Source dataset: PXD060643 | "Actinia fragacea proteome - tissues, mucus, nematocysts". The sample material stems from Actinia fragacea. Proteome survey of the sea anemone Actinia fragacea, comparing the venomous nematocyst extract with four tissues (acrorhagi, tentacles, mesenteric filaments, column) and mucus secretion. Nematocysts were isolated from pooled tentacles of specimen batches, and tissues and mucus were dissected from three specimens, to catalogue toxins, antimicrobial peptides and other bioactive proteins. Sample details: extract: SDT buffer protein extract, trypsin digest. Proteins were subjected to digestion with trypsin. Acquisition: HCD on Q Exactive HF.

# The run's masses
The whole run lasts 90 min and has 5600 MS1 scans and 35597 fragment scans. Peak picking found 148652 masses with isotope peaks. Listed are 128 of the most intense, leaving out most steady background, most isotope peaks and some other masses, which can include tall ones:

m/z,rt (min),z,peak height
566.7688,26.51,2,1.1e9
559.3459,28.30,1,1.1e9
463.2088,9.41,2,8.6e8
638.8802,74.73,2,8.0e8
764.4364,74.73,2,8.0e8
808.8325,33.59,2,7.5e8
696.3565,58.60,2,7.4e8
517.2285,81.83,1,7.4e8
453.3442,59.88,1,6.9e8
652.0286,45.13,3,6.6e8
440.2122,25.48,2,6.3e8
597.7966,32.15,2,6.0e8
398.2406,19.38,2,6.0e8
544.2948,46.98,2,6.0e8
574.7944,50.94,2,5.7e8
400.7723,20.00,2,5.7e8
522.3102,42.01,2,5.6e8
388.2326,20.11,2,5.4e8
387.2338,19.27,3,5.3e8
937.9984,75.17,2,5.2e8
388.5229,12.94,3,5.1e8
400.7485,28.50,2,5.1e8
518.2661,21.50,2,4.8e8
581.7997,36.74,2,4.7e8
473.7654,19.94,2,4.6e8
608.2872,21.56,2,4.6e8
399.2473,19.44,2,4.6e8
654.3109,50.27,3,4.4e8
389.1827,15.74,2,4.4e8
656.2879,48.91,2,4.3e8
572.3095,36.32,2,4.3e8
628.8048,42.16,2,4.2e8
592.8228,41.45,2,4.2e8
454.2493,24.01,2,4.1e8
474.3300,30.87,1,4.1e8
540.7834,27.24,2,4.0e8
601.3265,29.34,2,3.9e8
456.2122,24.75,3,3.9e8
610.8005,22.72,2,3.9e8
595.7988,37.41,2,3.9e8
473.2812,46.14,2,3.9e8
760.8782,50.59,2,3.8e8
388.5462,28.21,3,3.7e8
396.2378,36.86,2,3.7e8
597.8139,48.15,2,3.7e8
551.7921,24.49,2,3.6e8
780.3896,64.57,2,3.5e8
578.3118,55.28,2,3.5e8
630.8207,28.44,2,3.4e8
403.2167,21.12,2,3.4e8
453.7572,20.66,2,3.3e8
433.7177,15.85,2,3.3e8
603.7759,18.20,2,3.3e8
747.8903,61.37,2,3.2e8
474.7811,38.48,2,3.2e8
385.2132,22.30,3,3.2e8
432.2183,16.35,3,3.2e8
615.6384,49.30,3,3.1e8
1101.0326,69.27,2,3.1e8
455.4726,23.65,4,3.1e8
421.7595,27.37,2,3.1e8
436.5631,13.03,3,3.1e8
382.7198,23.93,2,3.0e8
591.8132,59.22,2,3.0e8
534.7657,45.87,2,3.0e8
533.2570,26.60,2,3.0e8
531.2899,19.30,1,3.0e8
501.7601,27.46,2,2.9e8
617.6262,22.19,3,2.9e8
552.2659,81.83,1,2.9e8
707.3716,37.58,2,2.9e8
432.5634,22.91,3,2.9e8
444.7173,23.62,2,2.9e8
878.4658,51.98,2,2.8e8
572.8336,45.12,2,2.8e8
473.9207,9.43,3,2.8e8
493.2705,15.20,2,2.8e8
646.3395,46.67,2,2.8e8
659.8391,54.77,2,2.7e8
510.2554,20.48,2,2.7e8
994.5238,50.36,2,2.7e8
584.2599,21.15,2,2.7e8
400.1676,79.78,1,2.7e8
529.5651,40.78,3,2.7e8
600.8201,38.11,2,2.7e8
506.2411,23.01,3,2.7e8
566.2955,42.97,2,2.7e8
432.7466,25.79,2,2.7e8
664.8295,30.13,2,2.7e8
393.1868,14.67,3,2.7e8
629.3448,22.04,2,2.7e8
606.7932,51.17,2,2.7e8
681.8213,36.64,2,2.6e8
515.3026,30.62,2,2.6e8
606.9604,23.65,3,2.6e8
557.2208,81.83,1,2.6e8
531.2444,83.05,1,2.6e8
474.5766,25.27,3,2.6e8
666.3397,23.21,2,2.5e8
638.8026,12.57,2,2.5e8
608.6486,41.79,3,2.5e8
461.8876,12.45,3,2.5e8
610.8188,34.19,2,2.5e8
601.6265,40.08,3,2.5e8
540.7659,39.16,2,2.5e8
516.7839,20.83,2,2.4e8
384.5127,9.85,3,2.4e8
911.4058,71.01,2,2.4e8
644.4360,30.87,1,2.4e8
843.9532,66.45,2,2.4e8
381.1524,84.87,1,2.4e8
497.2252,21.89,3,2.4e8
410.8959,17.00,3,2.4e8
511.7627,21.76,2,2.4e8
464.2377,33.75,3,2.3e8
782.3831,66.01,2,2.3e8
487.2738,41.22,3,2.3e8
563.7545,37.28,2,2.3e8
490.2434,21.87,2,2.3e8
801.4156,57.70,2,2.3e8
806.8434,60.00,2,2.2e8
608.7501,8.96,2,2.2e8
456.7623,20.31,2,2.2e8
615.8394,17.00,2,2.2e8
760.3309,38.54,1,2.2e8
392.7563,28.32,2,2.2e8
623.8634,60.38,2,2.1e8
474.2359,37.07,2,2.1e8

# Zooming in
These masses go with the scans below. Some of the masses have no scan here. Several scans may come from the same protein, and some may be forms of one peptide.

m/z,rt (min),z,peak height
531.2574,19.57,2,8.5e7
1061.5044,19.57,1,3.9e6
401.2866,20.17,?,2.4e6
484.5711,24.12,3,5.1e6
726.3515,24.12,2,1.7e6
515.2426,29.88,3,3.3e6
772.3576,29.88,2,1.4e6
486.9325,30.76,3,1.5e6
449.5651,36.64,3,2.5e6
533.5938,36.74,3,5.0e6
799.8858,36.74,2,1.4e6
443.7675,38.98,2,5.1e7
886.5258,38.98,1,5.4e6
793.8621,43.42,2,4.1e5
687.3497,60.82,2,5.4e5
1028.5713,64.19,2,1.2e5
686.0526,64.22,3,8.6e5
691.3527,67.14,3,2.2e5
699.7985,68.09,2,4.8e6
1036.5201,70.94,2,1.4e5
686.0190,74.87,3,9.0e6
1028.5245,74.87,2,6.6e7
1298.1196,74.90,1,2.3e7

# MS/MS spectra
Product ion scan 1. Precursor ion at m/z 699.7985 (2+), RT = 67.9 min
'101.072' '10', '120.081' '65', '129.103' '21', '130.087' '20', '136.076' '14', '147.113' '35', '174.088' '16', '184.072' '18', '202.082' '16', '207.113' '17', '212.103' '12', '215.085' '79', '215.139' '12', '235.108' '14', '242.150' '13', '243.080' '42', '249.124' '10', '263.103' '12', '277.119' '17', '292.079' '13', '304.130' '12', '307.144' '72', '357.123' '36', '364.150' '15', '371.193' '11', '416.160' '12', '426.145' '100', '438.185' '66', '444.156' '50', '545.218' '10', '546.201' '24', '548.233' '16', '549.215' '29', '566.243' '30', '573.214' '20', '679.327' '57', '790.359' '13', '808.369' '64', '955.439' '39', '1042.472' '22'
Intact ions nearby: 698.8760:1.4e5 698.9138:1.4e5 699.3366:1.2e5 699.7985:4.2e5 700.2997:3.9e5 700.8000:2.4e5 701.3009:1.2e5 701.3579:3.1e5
Match: C(pyrocam)VNSFELQMC(cam)K (prob. 0.75)
From: Mucin-5AC-like (LOC116293413, A0A6P8HLS4, Actinia tenebrosa), if the peptide is right
Fragment assignments:
mz,ion
426.145,b4-H2O
215.085,a2
307.144,y2
438.185,y3
120.081,Imm-F
808.369,y6
679.327,y5
444.156,b4
243.080,b2
955.439,y7
357.123,b3
147.113,y1
566.243,y4
549.215,y4-NH3
1042.472,y8
129.103,y1-H2O
130.087,y1-NH3
573.214,b5-H2O
184.072,internal NS-H2O
207.113,internal SF-CO
277.119,internal FE
548.233,y4-H2O
202.082,internal NS
174.088,internal NS-CO
364.150,internal SFE
235.108,internal SF
242.150,internal LQ
790.359,y6-H2O
292.079,internal MC(cam)
416.160,a4
371.193,internal ELQ
249.124,internal FE-CO
101.072,Imm-Q

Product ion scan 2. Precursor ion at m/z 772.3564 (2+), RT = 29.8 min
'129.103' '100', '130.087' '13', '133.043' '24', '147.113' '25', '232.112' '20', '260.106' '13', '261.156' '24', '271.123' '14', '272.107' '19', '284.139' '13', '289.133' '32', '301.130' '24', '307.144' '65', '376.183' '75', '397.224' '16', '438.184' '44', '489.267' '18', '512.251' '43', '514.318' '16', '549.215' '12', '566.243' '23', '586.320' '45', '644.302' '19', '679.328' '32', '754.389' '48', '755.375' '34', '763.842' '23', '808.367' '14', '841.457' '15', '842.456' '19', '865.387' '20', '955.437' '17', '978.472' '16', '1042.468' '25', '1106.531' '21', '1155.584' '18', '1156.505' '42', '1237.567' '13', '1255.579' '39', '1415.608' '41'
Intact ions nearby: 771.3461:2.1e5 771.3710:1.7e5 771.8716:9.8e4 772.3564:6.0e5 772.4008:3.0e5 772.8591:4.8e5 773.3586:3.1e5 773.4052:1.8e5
Match: KC(cam)VNSFELQMC(cam)K (prob. 0.99)
From: Mucin-5AC-like (LOC116293413, A0A6P8HLS4, Actinia tenebrosa)
Fragment assignments:
mz,ion
129.103,y1-H2O
307.144,y2
438.184,y3
1156.505,y9
1415.608,y11
1255.579,y10
289.133,b2
679.328,y5
147.113,y1
1042.468,y8
133.043,Imm-C(cam)
763.842,precursor-NH3++
566.243,y4
1106.531,b9
232.112,internal C(cam)V-CO
865.387,b7
272.107,b2-NH3
955.437,y7
978.472,b8
271.123,b2-H2O
808.367,y6
1237.567,b10
130.087,y1-NH3
260.106,internal C(cam)V
549.215,y4-NH3

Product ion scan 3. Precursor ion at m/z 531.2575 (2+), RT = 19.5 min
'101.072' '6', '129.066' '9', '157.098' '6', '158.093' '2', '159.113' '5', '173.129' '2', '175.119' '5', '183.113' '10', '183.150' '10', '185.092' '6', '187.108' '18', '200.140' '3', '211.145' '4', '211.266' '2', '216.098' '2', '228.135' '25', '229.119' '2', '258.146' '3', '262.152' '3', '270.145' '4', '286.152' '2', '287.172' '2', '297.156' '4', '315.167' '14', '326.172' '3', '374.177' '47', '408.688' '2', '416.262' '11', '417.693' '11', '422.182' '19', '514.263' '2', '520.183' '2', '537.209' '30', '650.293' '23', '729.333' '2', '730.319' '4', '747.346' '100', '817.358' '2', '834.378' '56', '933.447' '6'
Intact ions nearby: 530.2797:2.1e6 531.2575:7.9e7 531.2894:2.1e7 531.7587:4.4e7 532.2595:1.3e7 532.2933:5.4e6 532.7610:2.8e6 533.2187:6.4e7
Match: GAVSPIDC(cam)SR (prob. 0.99)
From: Mucin-5AC-like (LOC116293413, A0A6P8HLS4, Actinia tenebrosa)
Fragment assignments:
mz,ion
747.346,y6
834.378,y7
374.177,y6++
537.209,y4
228.135,b3
650.293,y5
422.182,y3
187.108,internal VS
315.167,b4
417.693,y7++
183.150,internal PI-CO
129.066,b2
101.072,a2
157.098,internal SP-CO
185.092,internal SP
933.447,y8
175.119,y1
159.113,internal VS-CO
730.319,y6-NH3
297.156,b4-H2O
211.145,internal PI
200.140,a3
326.172,internal PID
262.152,y2
258.146,internal AVS
817.358,y7-NH3
287.172,a4
229.119,internal ID
520.183,y4-NH3
729.333,y6-H2O
408.688,y7-H2O++
158.093,y1-NH3

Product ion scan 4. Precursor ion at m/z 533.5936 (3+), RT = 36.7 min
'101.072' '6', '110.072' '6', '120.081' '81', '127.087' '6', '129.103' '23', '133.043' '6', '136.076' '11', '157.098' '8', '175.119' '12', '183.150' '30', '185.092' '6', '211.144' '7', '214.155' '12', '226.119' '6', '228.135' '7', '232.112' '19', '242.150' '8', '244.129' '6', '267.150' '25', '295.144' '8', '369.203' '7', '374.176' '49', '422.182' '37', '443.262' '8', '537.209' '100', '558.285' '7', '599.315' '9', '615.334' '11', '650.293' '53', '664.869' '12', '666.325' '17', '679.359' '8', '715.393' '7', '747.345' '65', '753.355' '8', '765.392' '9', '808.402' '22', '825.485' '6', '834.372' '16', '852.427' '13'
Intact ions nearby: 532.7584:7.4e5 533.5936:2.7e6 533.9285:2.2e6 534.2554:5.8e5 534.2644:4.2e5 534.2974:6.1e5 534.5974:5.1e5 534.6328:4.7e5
Compared with scan 3, this peptide measures about 537.26 Da heavier. The peaks in common include that scan's y1, y3, y4, y5, y6, y6++ and y7. Shifted by that mass: scan 3's b2 to 666.325 (b6 here), b3 to 765.392 (b7 here), b4 to 852.427 (b8 here).
Match: FFDKGAVSPIDC(cam)SR (prob. 0.99)
From: Mucin-5AC-like (LOC116293413, A0A6P8HLS4, Actinia tenebrosa)
Fragment assignments:
mz,ion
537.209,y4
120.081,Imm-F
747.345,y6
650.293,y5
374.176,y6++
422.182,y3
183.150,internal PI-CO
267.150,a2
666.325,b6
834.372,y7
852.427,b8
175.119,y1
765.392,b7
157.098,internal SP-CO
295.144,b2
228.135,internal GAV
211.144,internal PI
133.043,Imm-C(cam)
185.092,internal SP
244.129,internal DK

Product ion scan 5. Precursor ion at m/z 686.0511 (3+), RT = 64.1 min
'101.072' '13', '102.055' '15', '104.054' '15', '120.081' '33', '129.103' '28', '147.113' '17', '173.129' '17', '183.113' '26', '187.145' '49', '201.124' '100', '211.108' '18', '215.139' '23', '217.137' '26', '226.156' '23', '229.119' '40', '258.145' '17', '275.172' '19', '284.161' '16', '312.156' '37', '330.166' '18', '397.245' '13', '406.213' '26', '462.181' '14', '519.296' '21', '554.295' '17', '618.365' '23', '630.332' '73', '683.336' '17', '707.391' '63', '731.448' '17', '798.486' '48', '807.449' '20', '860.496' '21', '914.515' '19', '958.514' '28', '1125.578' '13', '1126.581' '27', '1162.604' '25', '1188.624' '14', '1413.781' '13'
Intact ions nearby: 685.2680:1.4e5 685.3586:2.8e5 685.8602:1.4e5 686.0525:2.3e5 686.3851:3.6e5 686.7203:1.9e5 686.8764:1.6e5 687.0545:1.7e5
Match: EVTISLPKDNVEIVLMQK (prob. 0.99)
From: Mucin-5AC-like (LOC116293413, A0A6P8HLS4, Actinia tenebrosa)
Fragment assignments:
mz,ion
201.124,a2
707.391,y12++
187.145,internal TI-CO
229.119,b2
312.156,b3-H2O
129.103,y1-H2O
406.213,y3
618.365,y5
215.139,internal TI
226.156,internal PK
860.496,y7
519.296,y4
807.449,y14++
275.172,y2
914.515,y16++
330.166,b3
211.108,b2-H2O
258.145,y2-NH3
147.113,y1
731.448,y6
683.336,internal PKDNVE
554.295,internal PKDNV
104.054,Imm-M
102.055,a1
1188.624,y10
1413.781,y12
101.072,Imm-Q

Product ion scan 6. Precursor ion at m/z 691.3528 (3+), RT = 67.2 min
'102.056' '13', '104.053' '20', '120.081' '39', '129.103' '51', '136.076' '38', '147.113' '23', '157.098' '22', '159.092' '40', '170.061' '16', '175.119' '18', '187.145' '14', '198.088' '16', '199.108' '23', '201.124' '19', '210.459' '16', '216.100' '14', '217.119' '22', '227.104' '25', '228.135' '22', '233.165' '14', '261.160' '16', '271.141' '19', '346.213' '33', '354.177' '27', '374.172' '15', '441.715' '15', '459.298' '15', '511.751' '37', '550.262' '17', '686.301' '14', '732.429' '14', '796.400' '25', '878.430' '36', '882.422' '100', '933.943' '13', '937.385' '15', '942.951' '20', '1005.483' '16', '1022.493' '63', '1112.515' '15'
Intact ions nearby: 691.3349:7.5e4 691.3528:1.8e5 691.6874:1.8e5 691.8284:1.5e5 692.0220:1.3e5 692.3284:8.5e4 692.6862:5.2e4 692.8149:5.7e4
Match: LSSTGFIASSVPEFVNSW(ox)K (prob. 0.40)
From: Mucin-5AC-like (LOC116293413, A0A6P8HLS4, Actinia tenebrosa), if the peptide is right
Fragment assignments:
mz,ion
1022.493,y8
129.103,y1-H2O
159.092,Imm-W
120.081,Imm-F
511.751,y8++
796.400,y6
147.113,y1
201.124,b2
550.262,y4
374.172,internal PEF
102.056,Imm-E

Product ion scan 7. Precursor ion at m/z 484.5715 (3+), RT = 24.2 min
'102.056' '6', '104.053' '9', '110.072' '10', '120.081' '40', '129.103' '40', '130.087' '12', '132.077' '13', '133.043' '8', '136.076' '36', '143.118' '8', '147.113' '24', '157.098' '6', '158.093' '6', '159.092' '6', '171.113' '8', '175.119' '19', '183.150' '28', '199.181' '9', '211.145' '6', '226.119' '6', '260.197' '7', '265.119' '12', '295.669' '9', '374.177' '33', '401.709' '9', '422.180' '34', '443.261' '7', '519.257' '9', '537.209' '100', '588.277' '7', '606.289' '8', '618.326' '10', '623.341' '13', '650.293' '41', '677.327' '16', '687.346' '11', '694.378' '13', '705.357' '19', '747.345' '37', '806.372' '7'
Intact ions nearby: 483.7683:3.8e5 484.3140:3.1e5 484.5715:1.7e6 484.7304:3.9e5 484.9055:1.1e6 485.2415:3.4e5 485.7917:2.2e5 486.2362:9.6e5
Compared with scan 4, the neutral mass is about 147.07 Da lighter. Recurring here: scan 4's y1, y3, y4, y5, y6 and y6++. Shifted by that mass: scan 4's b6 to 519.257 (b5 here), b7 to 618.326 (b6 here), b8 to 705.357 (b7 here).
Match: FDKGAVSPIDC(cam)SR (prob. 0.99)
From: Mucin-5AC-like (LOC116293413, A0A6P8HLS4, Actinia tenebrosa)
Fragment assignments:
mz,ion
537.209,y4
650.293,y5
120.081,Imm-F
747.345,y6
422.180,y3
374.177,y6++
183.150,internal PI-CO
175.119,y1
705.357,b7
687.346,b7-H2O
618.326,b6
401.709,b8++
519.257,b5
143.118,internal AV-CO
133.043,Imm-C(cam)
171.113,internal AV
211.145,internal PI
158.093,y1-NH3

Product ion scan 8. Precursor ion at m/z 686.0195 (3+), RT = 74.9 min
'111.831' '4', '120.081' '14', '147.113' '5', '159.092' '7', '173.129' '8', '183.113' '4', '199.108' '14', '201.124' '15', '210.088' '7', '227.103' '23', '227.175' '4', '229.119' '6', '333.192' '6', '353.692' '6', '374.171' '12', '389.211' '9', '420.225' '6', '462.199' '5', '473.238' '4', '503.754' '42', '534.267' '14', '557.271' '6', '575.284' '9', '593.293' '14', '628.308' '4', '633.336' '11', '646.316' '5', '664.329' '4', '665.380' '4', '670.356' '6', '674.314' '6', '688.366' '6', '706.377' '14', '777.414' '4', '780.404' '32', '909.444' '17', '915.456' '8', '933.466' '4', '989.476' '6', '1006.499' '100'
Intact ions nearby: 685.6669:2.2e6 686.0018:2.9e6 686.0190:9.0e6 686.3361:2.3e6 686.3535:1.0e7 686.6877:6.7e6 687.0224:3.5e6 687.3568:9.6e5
Match: LSSTGFIASSVPEFVNSWK (prob. 0.99)
From: Mucin-5AC-like (LOC116293413, A0A6P8HLS4, Actinia tenebrosa)
Fragment assignments:
mz,ion
1006.499,y8
503.754,y8++
780.404,y6
227.103,internal PE
909.444,y7
201.124,b2
706.377,b7
534.267,y4
120.081,Imm-F
593.293,b6
199.108,internal PE-CO
374.171,internal PEF
633.336,y5
575.284,b6-H2O
173.129,a2
159.092,Imm-W
420.225,y3
989.476,y8-NH3
688.366,b7-H2O
333.192,y2
674.314,internal PEFVNS
147.113,y1
183.113,b2-H2O
777.414,b8
473.238,internal VPEF
933.466,b10-H2O

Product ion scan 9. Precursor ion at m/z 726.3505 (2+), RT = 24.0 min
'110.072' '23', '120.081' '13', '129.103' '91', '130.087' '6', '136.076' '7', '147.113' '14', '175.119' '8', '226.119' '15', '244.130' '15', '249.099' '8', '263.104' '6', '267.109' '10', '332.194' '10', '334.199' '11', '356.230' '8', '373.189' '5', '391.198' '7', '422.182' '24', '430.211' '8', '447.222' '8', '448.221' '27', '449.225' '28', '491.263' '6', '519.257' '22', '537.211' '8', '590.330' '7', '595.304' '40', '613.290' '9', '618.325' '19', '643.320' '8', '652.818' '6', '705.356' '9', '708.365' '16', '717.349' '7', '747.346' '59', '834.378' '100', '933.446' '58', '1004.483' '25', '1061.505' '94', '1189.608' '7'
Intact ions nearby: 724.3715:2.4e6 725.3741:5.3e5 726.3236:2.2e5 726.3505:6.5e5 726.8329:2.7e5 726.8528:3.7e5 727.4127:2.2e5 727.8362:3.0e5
The same neutral mass as scan 7, at another charge and at about the same time. Shared peaks include that scan's b5, b6, b7, y1, y3, y4 and y6.
Match: FDKGAVSPIDC(cam)SR (prob. 0.99)
From: Mucin-5AC-like (LOC116293413, A0A6P8HLS4, Actinia tenebrosa)
Fragment assignments:
mz,ion
834.378,y7
1061.505,y10
747.346,y6
933.446,y8
595.304,y11++
448.221,b4
1004.483,y9
422.182,y3
519.257,b5
618.325,b6
244.130,internal DK
120.081,Imm-F
705.356,b7
356.230,internal KGAV
537.211,y4
175.119,y1
430.211,b4-H2O
590.330,a6
1189.608,y11
391.198,b3
717.349,precursor-H2O++
491.263,a5
652.818,y12++
263.104,b2
373.189,b3-H2O

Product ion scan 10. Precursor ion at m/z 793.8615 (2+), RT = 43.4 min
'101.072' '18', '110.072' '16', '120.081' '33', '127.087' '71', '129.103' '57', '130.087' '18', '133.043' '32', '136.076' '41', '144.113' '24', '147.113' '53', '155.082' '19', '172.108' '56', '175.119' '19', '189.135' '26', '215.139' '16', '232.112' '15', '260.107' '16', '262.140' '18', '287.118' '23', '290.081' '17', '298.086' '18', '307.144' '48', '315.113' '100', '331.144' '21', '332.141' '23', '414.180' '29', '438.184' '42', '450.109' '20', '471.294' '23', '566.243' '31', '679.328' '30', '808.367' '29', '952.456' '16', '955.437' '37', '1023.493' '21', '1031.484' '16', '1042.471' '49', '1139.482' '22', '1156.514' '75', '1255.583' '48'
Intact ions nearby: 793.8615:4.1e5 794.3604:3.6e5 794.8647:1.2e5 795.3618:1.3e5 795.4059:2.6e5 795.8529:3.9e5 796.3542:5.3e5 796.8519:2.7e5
Compared with scan 2, this peptide measures about 43.01 Da heavier. Shared peaks include scan 2's y3, y4, y5, y6, y7, y8, y9 and y10. Shifted by that mass: that scan's b2 to 332.141.
Match: (carb)-KC(cam)VNSFELQMC(cam)K (prob. 0.90)
From: Mucin-5AC-like (LOC116293413, A0A6P8HLS4, Actinia tenebrosa)
Fragment assignments:
mz,ion
315.113,b2-NH3
1156.514,y9
129.103,y1-H2O
172.108,b1
147.113,y1
1042.471,y8
1255.583,y10
307.144,y2
438.184,y3
955.437,y7
120.081,Imm-F
133.043,Imm-C(cam)
566.243,y4
679.328,y5
808.367,y6
414.180,b3-NH3
144.113,a1
332.141,b2
1139.482,y9-NH3
101.072,Imm-Q
130.087,y1-NH3
260.107,internal C(cam)V
232.112,internal C(cam)V-CO

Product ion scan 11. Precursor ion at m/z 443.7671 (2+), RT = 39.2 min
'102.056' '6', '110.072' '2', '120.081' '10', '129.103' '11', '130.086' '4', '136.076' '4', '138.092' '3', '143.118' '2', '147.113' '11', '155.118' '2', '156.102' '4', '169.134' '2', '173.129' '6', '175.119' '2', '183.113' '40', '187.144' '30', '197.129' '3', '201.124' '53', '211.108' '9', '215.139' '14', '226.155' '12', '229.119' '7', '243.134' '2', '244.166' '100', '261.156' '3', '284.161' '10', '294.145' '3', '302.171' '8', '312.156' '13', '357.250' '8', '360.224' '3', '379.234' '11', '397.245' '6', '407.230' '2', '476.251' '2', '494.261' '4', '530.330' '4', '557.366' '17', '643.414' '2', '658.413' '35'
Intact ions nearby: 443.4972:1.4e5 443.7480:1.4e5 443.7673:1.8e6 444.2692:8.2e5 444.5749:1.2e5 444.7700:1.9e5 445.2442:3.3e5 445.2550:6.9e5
Against scan 5, the neutral mass is about 1169.61 Da lighter. Recurring here: that scan's b2 and y1. Shifted by that mass: scan 5's y12 to 244.166 (y2 here).
Match: EVTISLPK (prob. 0.95)
From: Mucin-5AC-like (LOC116293413, A0A6P8HLS4, Actinia tenebrosa)
Fragment assignments:
mz,ion
244.166,y2
201.124,a2
658.413,y6
187.144,internal TI-CO
557.366,y5
215.139,internal TI
312.156,b3-H2O
226.155,y2-H2O
129.103,y1-H2O
147.113,y1
211.108,b2-H2O
357.250,y3
302.171,a3
229.119,b2
102.056,a1
130.086,y1-NH3
197.129,internal TI-H2O

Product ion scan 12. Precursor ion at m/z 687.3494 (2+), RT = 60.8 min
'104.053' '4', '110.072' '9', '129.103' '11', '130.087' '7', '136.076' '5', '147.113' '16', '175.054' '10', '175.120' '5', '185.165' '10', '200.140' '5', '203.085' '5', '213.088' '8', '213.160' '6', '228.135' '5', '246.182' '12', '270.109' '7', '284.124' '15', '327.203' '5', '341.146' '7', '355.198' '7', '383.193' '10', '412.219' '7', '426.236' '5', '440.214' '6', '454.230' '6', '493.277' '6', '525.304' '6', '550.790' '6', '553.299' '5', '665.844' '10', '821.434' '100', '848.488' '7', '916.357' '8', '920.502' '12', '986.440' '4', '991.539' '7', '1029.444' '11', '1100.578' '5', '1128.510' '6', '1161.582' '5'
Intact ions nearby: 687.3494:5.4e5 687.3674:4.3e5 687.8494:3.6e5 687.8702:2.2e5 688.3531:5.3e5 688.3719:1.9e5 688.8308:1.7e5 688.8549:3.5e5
Match: (carb)-MVDHADFGLVVK (prob. 0.85)
From: Mucin-5AC-like (LOC116293413, A0A6P8HLS4, Actinia tenebrosa)
Fragment assignments:
mz,ion
147.113,y1
246.182,y2
1029.444,b9
129.103,y1-H2O
175.054,b1
110.072,Imm-H
916.357,b8
848.488,y8
130.087,y1-NH3
493.277,y9++
550.790,y10++
1128.510,b10
1100.578,y10
104.053,Imm-M

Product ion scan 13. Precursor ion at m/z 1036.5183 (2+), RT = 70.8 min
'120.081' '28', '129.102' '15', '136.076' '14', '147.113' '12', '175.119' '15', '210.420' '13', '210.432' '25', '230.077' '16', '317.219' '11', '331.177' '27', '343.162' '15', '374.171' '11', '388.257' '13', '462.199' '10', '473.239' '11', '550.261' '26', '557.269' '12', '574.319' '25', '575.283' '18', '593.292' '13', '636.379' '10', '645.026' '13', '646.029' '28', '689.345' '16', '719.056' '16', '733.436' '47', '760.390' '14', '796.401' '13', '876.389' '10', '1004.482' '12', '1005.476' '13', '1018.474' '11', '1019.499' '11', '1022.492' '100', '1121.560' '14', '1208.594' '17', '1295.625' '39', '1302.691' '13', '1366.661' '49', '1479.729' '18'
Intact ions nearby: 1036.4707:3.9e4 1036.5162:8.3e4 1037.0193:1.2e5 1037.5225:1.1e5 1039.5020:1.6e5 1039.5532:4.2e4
Against scan 8, this peptide measures about 15.99 Da heavier. The peaks in common include that scan's b6 and y1. Shifted by that mass: scan 8's y4 to 550.261, y6 to 796.401, y8 to 1022.492.
Match: LSSTGFIASSVPEFVNSW(ox)K (prob. 0.75)
From: Mucin-5AC-like (LOC116293413, A0A6P8HLS4, Actinia tenebrosa), if the peptide is right
Fragment assignments:
mz,ion
1022.492,y8
1366.661,y12
1295.625,y11
120.081,Imm-F
331.177,y2-H2O
550.261,y4
575.283,b6-H2O
1208.594,y10
129.102,y1-H2O
1121.560,y9
796.401,y6
593.292,b6
1004.482,y8-H2O
147.113,y1
374.171,internal PEF
473.239,internal VPEF

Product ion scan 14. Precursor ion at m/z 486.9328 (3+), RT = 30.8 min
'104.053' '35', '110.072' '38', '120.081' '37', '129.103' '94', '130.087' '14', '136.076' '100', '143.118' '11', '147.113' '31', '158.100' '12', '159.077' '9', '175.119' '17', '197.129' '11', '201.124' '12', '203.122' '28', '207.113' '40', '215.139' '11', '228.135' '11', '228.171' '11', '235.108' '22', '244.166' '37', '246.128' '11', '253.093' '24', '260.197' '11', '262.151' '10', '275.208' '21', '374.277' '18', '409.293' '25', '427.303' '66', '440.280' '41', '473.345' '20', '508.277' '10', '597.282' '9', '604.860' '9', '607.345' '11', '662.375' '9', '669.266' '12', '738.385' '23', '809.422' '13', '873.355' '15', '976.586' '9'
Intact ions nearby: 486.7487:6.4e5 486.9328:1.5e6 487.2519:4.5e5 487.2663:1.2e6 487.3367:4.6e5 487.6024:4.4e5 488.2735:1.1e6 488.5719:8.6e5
Match: MVDHADFGLVVKK (prob. 0.99)
From: Mucin-5AC-like (LOC116293413, A0A6P8HLS4, Actinia tenebrosa)
Fragment assignments:
mz,ion
129.103,y1-H2O
110.072,Imm-H
120.081,Imm-F
104.053,Imm-M
147.113,y1
203.122,a2
275.208,y2
473.345,y4
374.277,y3
873.355,b8
130.087,y1-NH3
669.266,b6
976.586,y9

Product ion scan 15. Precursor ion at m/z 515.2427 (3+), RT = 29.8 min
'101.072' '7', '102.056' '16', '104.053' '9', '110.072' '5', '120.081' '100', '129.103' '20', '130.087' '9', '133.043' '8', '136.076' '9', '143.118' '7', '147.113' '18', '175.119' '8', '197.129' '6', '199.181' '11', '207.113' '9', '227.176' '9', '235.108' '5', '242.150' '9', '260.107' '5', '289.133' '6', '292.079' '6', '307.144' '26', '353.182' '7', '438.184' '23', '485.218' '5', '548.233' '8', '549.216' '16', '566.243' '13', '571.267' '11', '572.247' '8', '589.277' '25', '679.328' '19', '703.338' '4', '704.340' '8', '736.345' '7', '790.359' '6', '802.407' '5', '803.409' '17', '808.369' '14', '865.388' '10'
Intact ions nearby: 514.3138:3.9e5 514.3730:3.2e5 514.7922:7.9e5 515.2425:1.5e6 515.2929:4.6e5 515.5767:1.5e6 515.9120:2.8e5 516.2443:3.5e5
Same neutral mass as scan 2, in a different charge state and at about the same time. Shared peaks include that scan's b2, b7, y1, y2, y3, y4, y5 and y6.
Match: KC(cam)VNSFELQMC(cam)K (prob. 0.99)
From: Mucin-5AC-like (LOC116293413, A0A6P8HLS4, Actinia tenebrosa)
Fragment assignments:
mz,ion
120.081,Imm-F
307.144,y2
589.277,b5
438.184,y3
129.103,y1-H2O
679.328,y5
147.113,y1
102.056,Imm-E
549.216,y4-NH3
808.369,y6
566.243,y4
571.267,b5-H2O
865.388,b7
130.087,y1-NH3
104.053,Imm-M
207.113,internal SF-CO
242.150,internal LQ
133.043,Imm-C(cam)
572.247,b5-NH3
548.233,y4-H2O
736.345,b6
101.072,Imm-Q
790.359,y6-H2O
289.133,b2
292.079,internal MC(cam)
235.108,internal SF
260.107,internal C(cam)V
485.218,b4-NH3

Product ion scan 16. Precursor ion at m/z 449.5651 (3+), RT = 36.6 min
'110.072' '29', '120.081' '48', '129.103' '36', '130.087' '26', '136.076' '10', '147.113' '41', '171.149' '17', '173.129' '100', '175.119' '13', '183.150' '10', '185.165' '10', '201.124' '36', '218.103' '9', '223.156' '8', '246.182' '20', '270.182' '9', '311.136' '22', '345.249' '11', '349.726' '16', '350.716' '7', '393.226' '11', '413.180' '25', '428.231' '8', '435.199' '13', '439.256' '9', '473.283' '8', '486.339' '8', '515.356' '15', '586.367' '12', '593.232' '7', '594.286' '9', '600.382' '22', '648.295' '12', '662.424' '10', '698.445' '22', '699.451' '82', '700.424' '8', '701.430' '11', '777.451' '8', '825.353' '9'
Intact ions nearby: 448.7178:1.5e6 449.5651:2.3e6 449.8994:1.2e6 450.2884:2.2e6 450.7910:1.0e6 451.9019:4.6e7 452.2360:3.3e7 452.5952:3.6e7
Match: M(ox)VDHADFGLVVK (prob. 0.98)
From: Mucin-5AC-like (LOC116293413, A0A6P8HLS4, Actinia tenebrosa)
Fragment assignments:
mz,ion
173.129,y3++
120.081,Imm-F
147.113,y1
129.103,y1-H2O
110.072,Imm-H
130.087,y1-NH3
246.182,y2
515.356,y5
435.199,b4-CH4SO
345.249,y3
662.424,y6
825.353,b8-CH4SO
270.182,internal GLV
777.451,y7
428.231,precursor-CH4SO+++

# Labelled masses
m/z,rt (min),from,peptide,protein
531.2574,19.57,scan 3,GAVSPIDC(cam)SR,Mucin-5AC-like (A0A6P8HLS4)
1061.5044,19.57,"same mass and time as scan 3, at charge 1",GAVSPIDC(cam)SR,Mucin-5AC-like (A0A6P8HLS4)
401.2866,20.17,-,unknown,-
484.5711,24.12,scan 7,FDKGAVSPIDC(cam)SR,Mucin-5AC-like (A0A6P8HLS4)
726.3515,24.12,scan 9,FDKGAVSPIDC(cam)SR,Mucin-5AC-like (A0A6P8HLS4)
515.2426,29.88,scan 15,KC(cam)VNSFELQMC(cam)K,Mucin-5AC-like (A0A6P8HLS4)
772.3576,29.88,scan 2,KC(cam)VNSFELQMC(cam)K,Mucin-5AC-like (A0A6P8HLS4)
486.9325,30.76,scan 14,MVDHADFGLVVKK,Mucin-5AC-like (A0A6P8HLS4)
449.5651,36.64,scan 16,M(ox)VDHADFGLVVK,Mucin-5AC-like (A0A6P8HLS4)
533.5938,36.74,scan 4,FFDKGAVSPIDC(cam)SR,Mucin-5AC-like (A0A6P8HLS4)
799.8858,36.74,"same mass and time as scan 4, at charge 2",FFDKGAVSPIDC(cam)SR,Mucin-5AC-like (A0A6P8HLS4)
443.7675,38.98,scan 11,EVTISLPK,Mucin-5AC-like (A0A6P8HLS4)
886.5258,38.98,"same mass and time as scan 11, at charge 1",EVTISLPK,Mucin-5AC-like (A0A6P8HLS4)
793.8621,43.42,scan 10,(carb)-KC(cam)VNSFELQMC(cam)K,Mucin-5AC-like (A0A6P8HLS4)
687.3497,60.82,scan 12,(carb)-MVDHADFGLVVK,Mucin-5AC-like (A0A6P8HLS4)
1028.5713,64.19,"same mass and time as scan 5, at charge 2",EVTISLPKDNVEIVLMQK,Mucin-5AC-like (A0A6P8HLS4)
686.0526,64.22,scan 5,EVTISLPKDNVEIVLMQK,Mucin-5AC-like (A0A6P8HLS4)
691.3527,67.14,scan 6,LSSTGFIASSVPEFVNSW(ox)K (only a guess),"Mucin-5AC-like (A0A6P8HLS4), if the peptide is right"
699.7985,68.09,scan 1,C(pyrocam)VNSFELQMC(cam)K (uncertain),"Mucin-5AC-like (A0A6P8HLS4), if the peptide is right"
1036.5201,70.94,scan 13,LSSTGFIASSVPEFVNSW(ox)K (uncertain),"Mucin-5AC-like (A0A6P8HLS4), if the peptide is right"
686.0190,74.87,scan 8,LSSTGFIASSVPEFVNSWK,Mucin-5AC-like (A0A6P8HLS4)
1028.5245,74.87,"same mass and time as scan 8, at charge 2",LSSTGFIASSVPEFVNSWK,Mucin-5AC-like (A0A6P8HLS4)
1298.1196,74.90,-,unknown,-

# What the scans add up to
- Scans 2, 3, 4, 5, 7, 8, 9, 10, 11, 12, 14, 15 and 16: 9 peptides of Mucin-5AC-like (LOC116293413, A0A6P8HLS4, Actinia tenebrosa). These scans cover residues 1357-1370, 1419-1431, 1433-1462 and 1557-1575 of its 1848 residues. Scans 1, 6 and 13 may belong here too.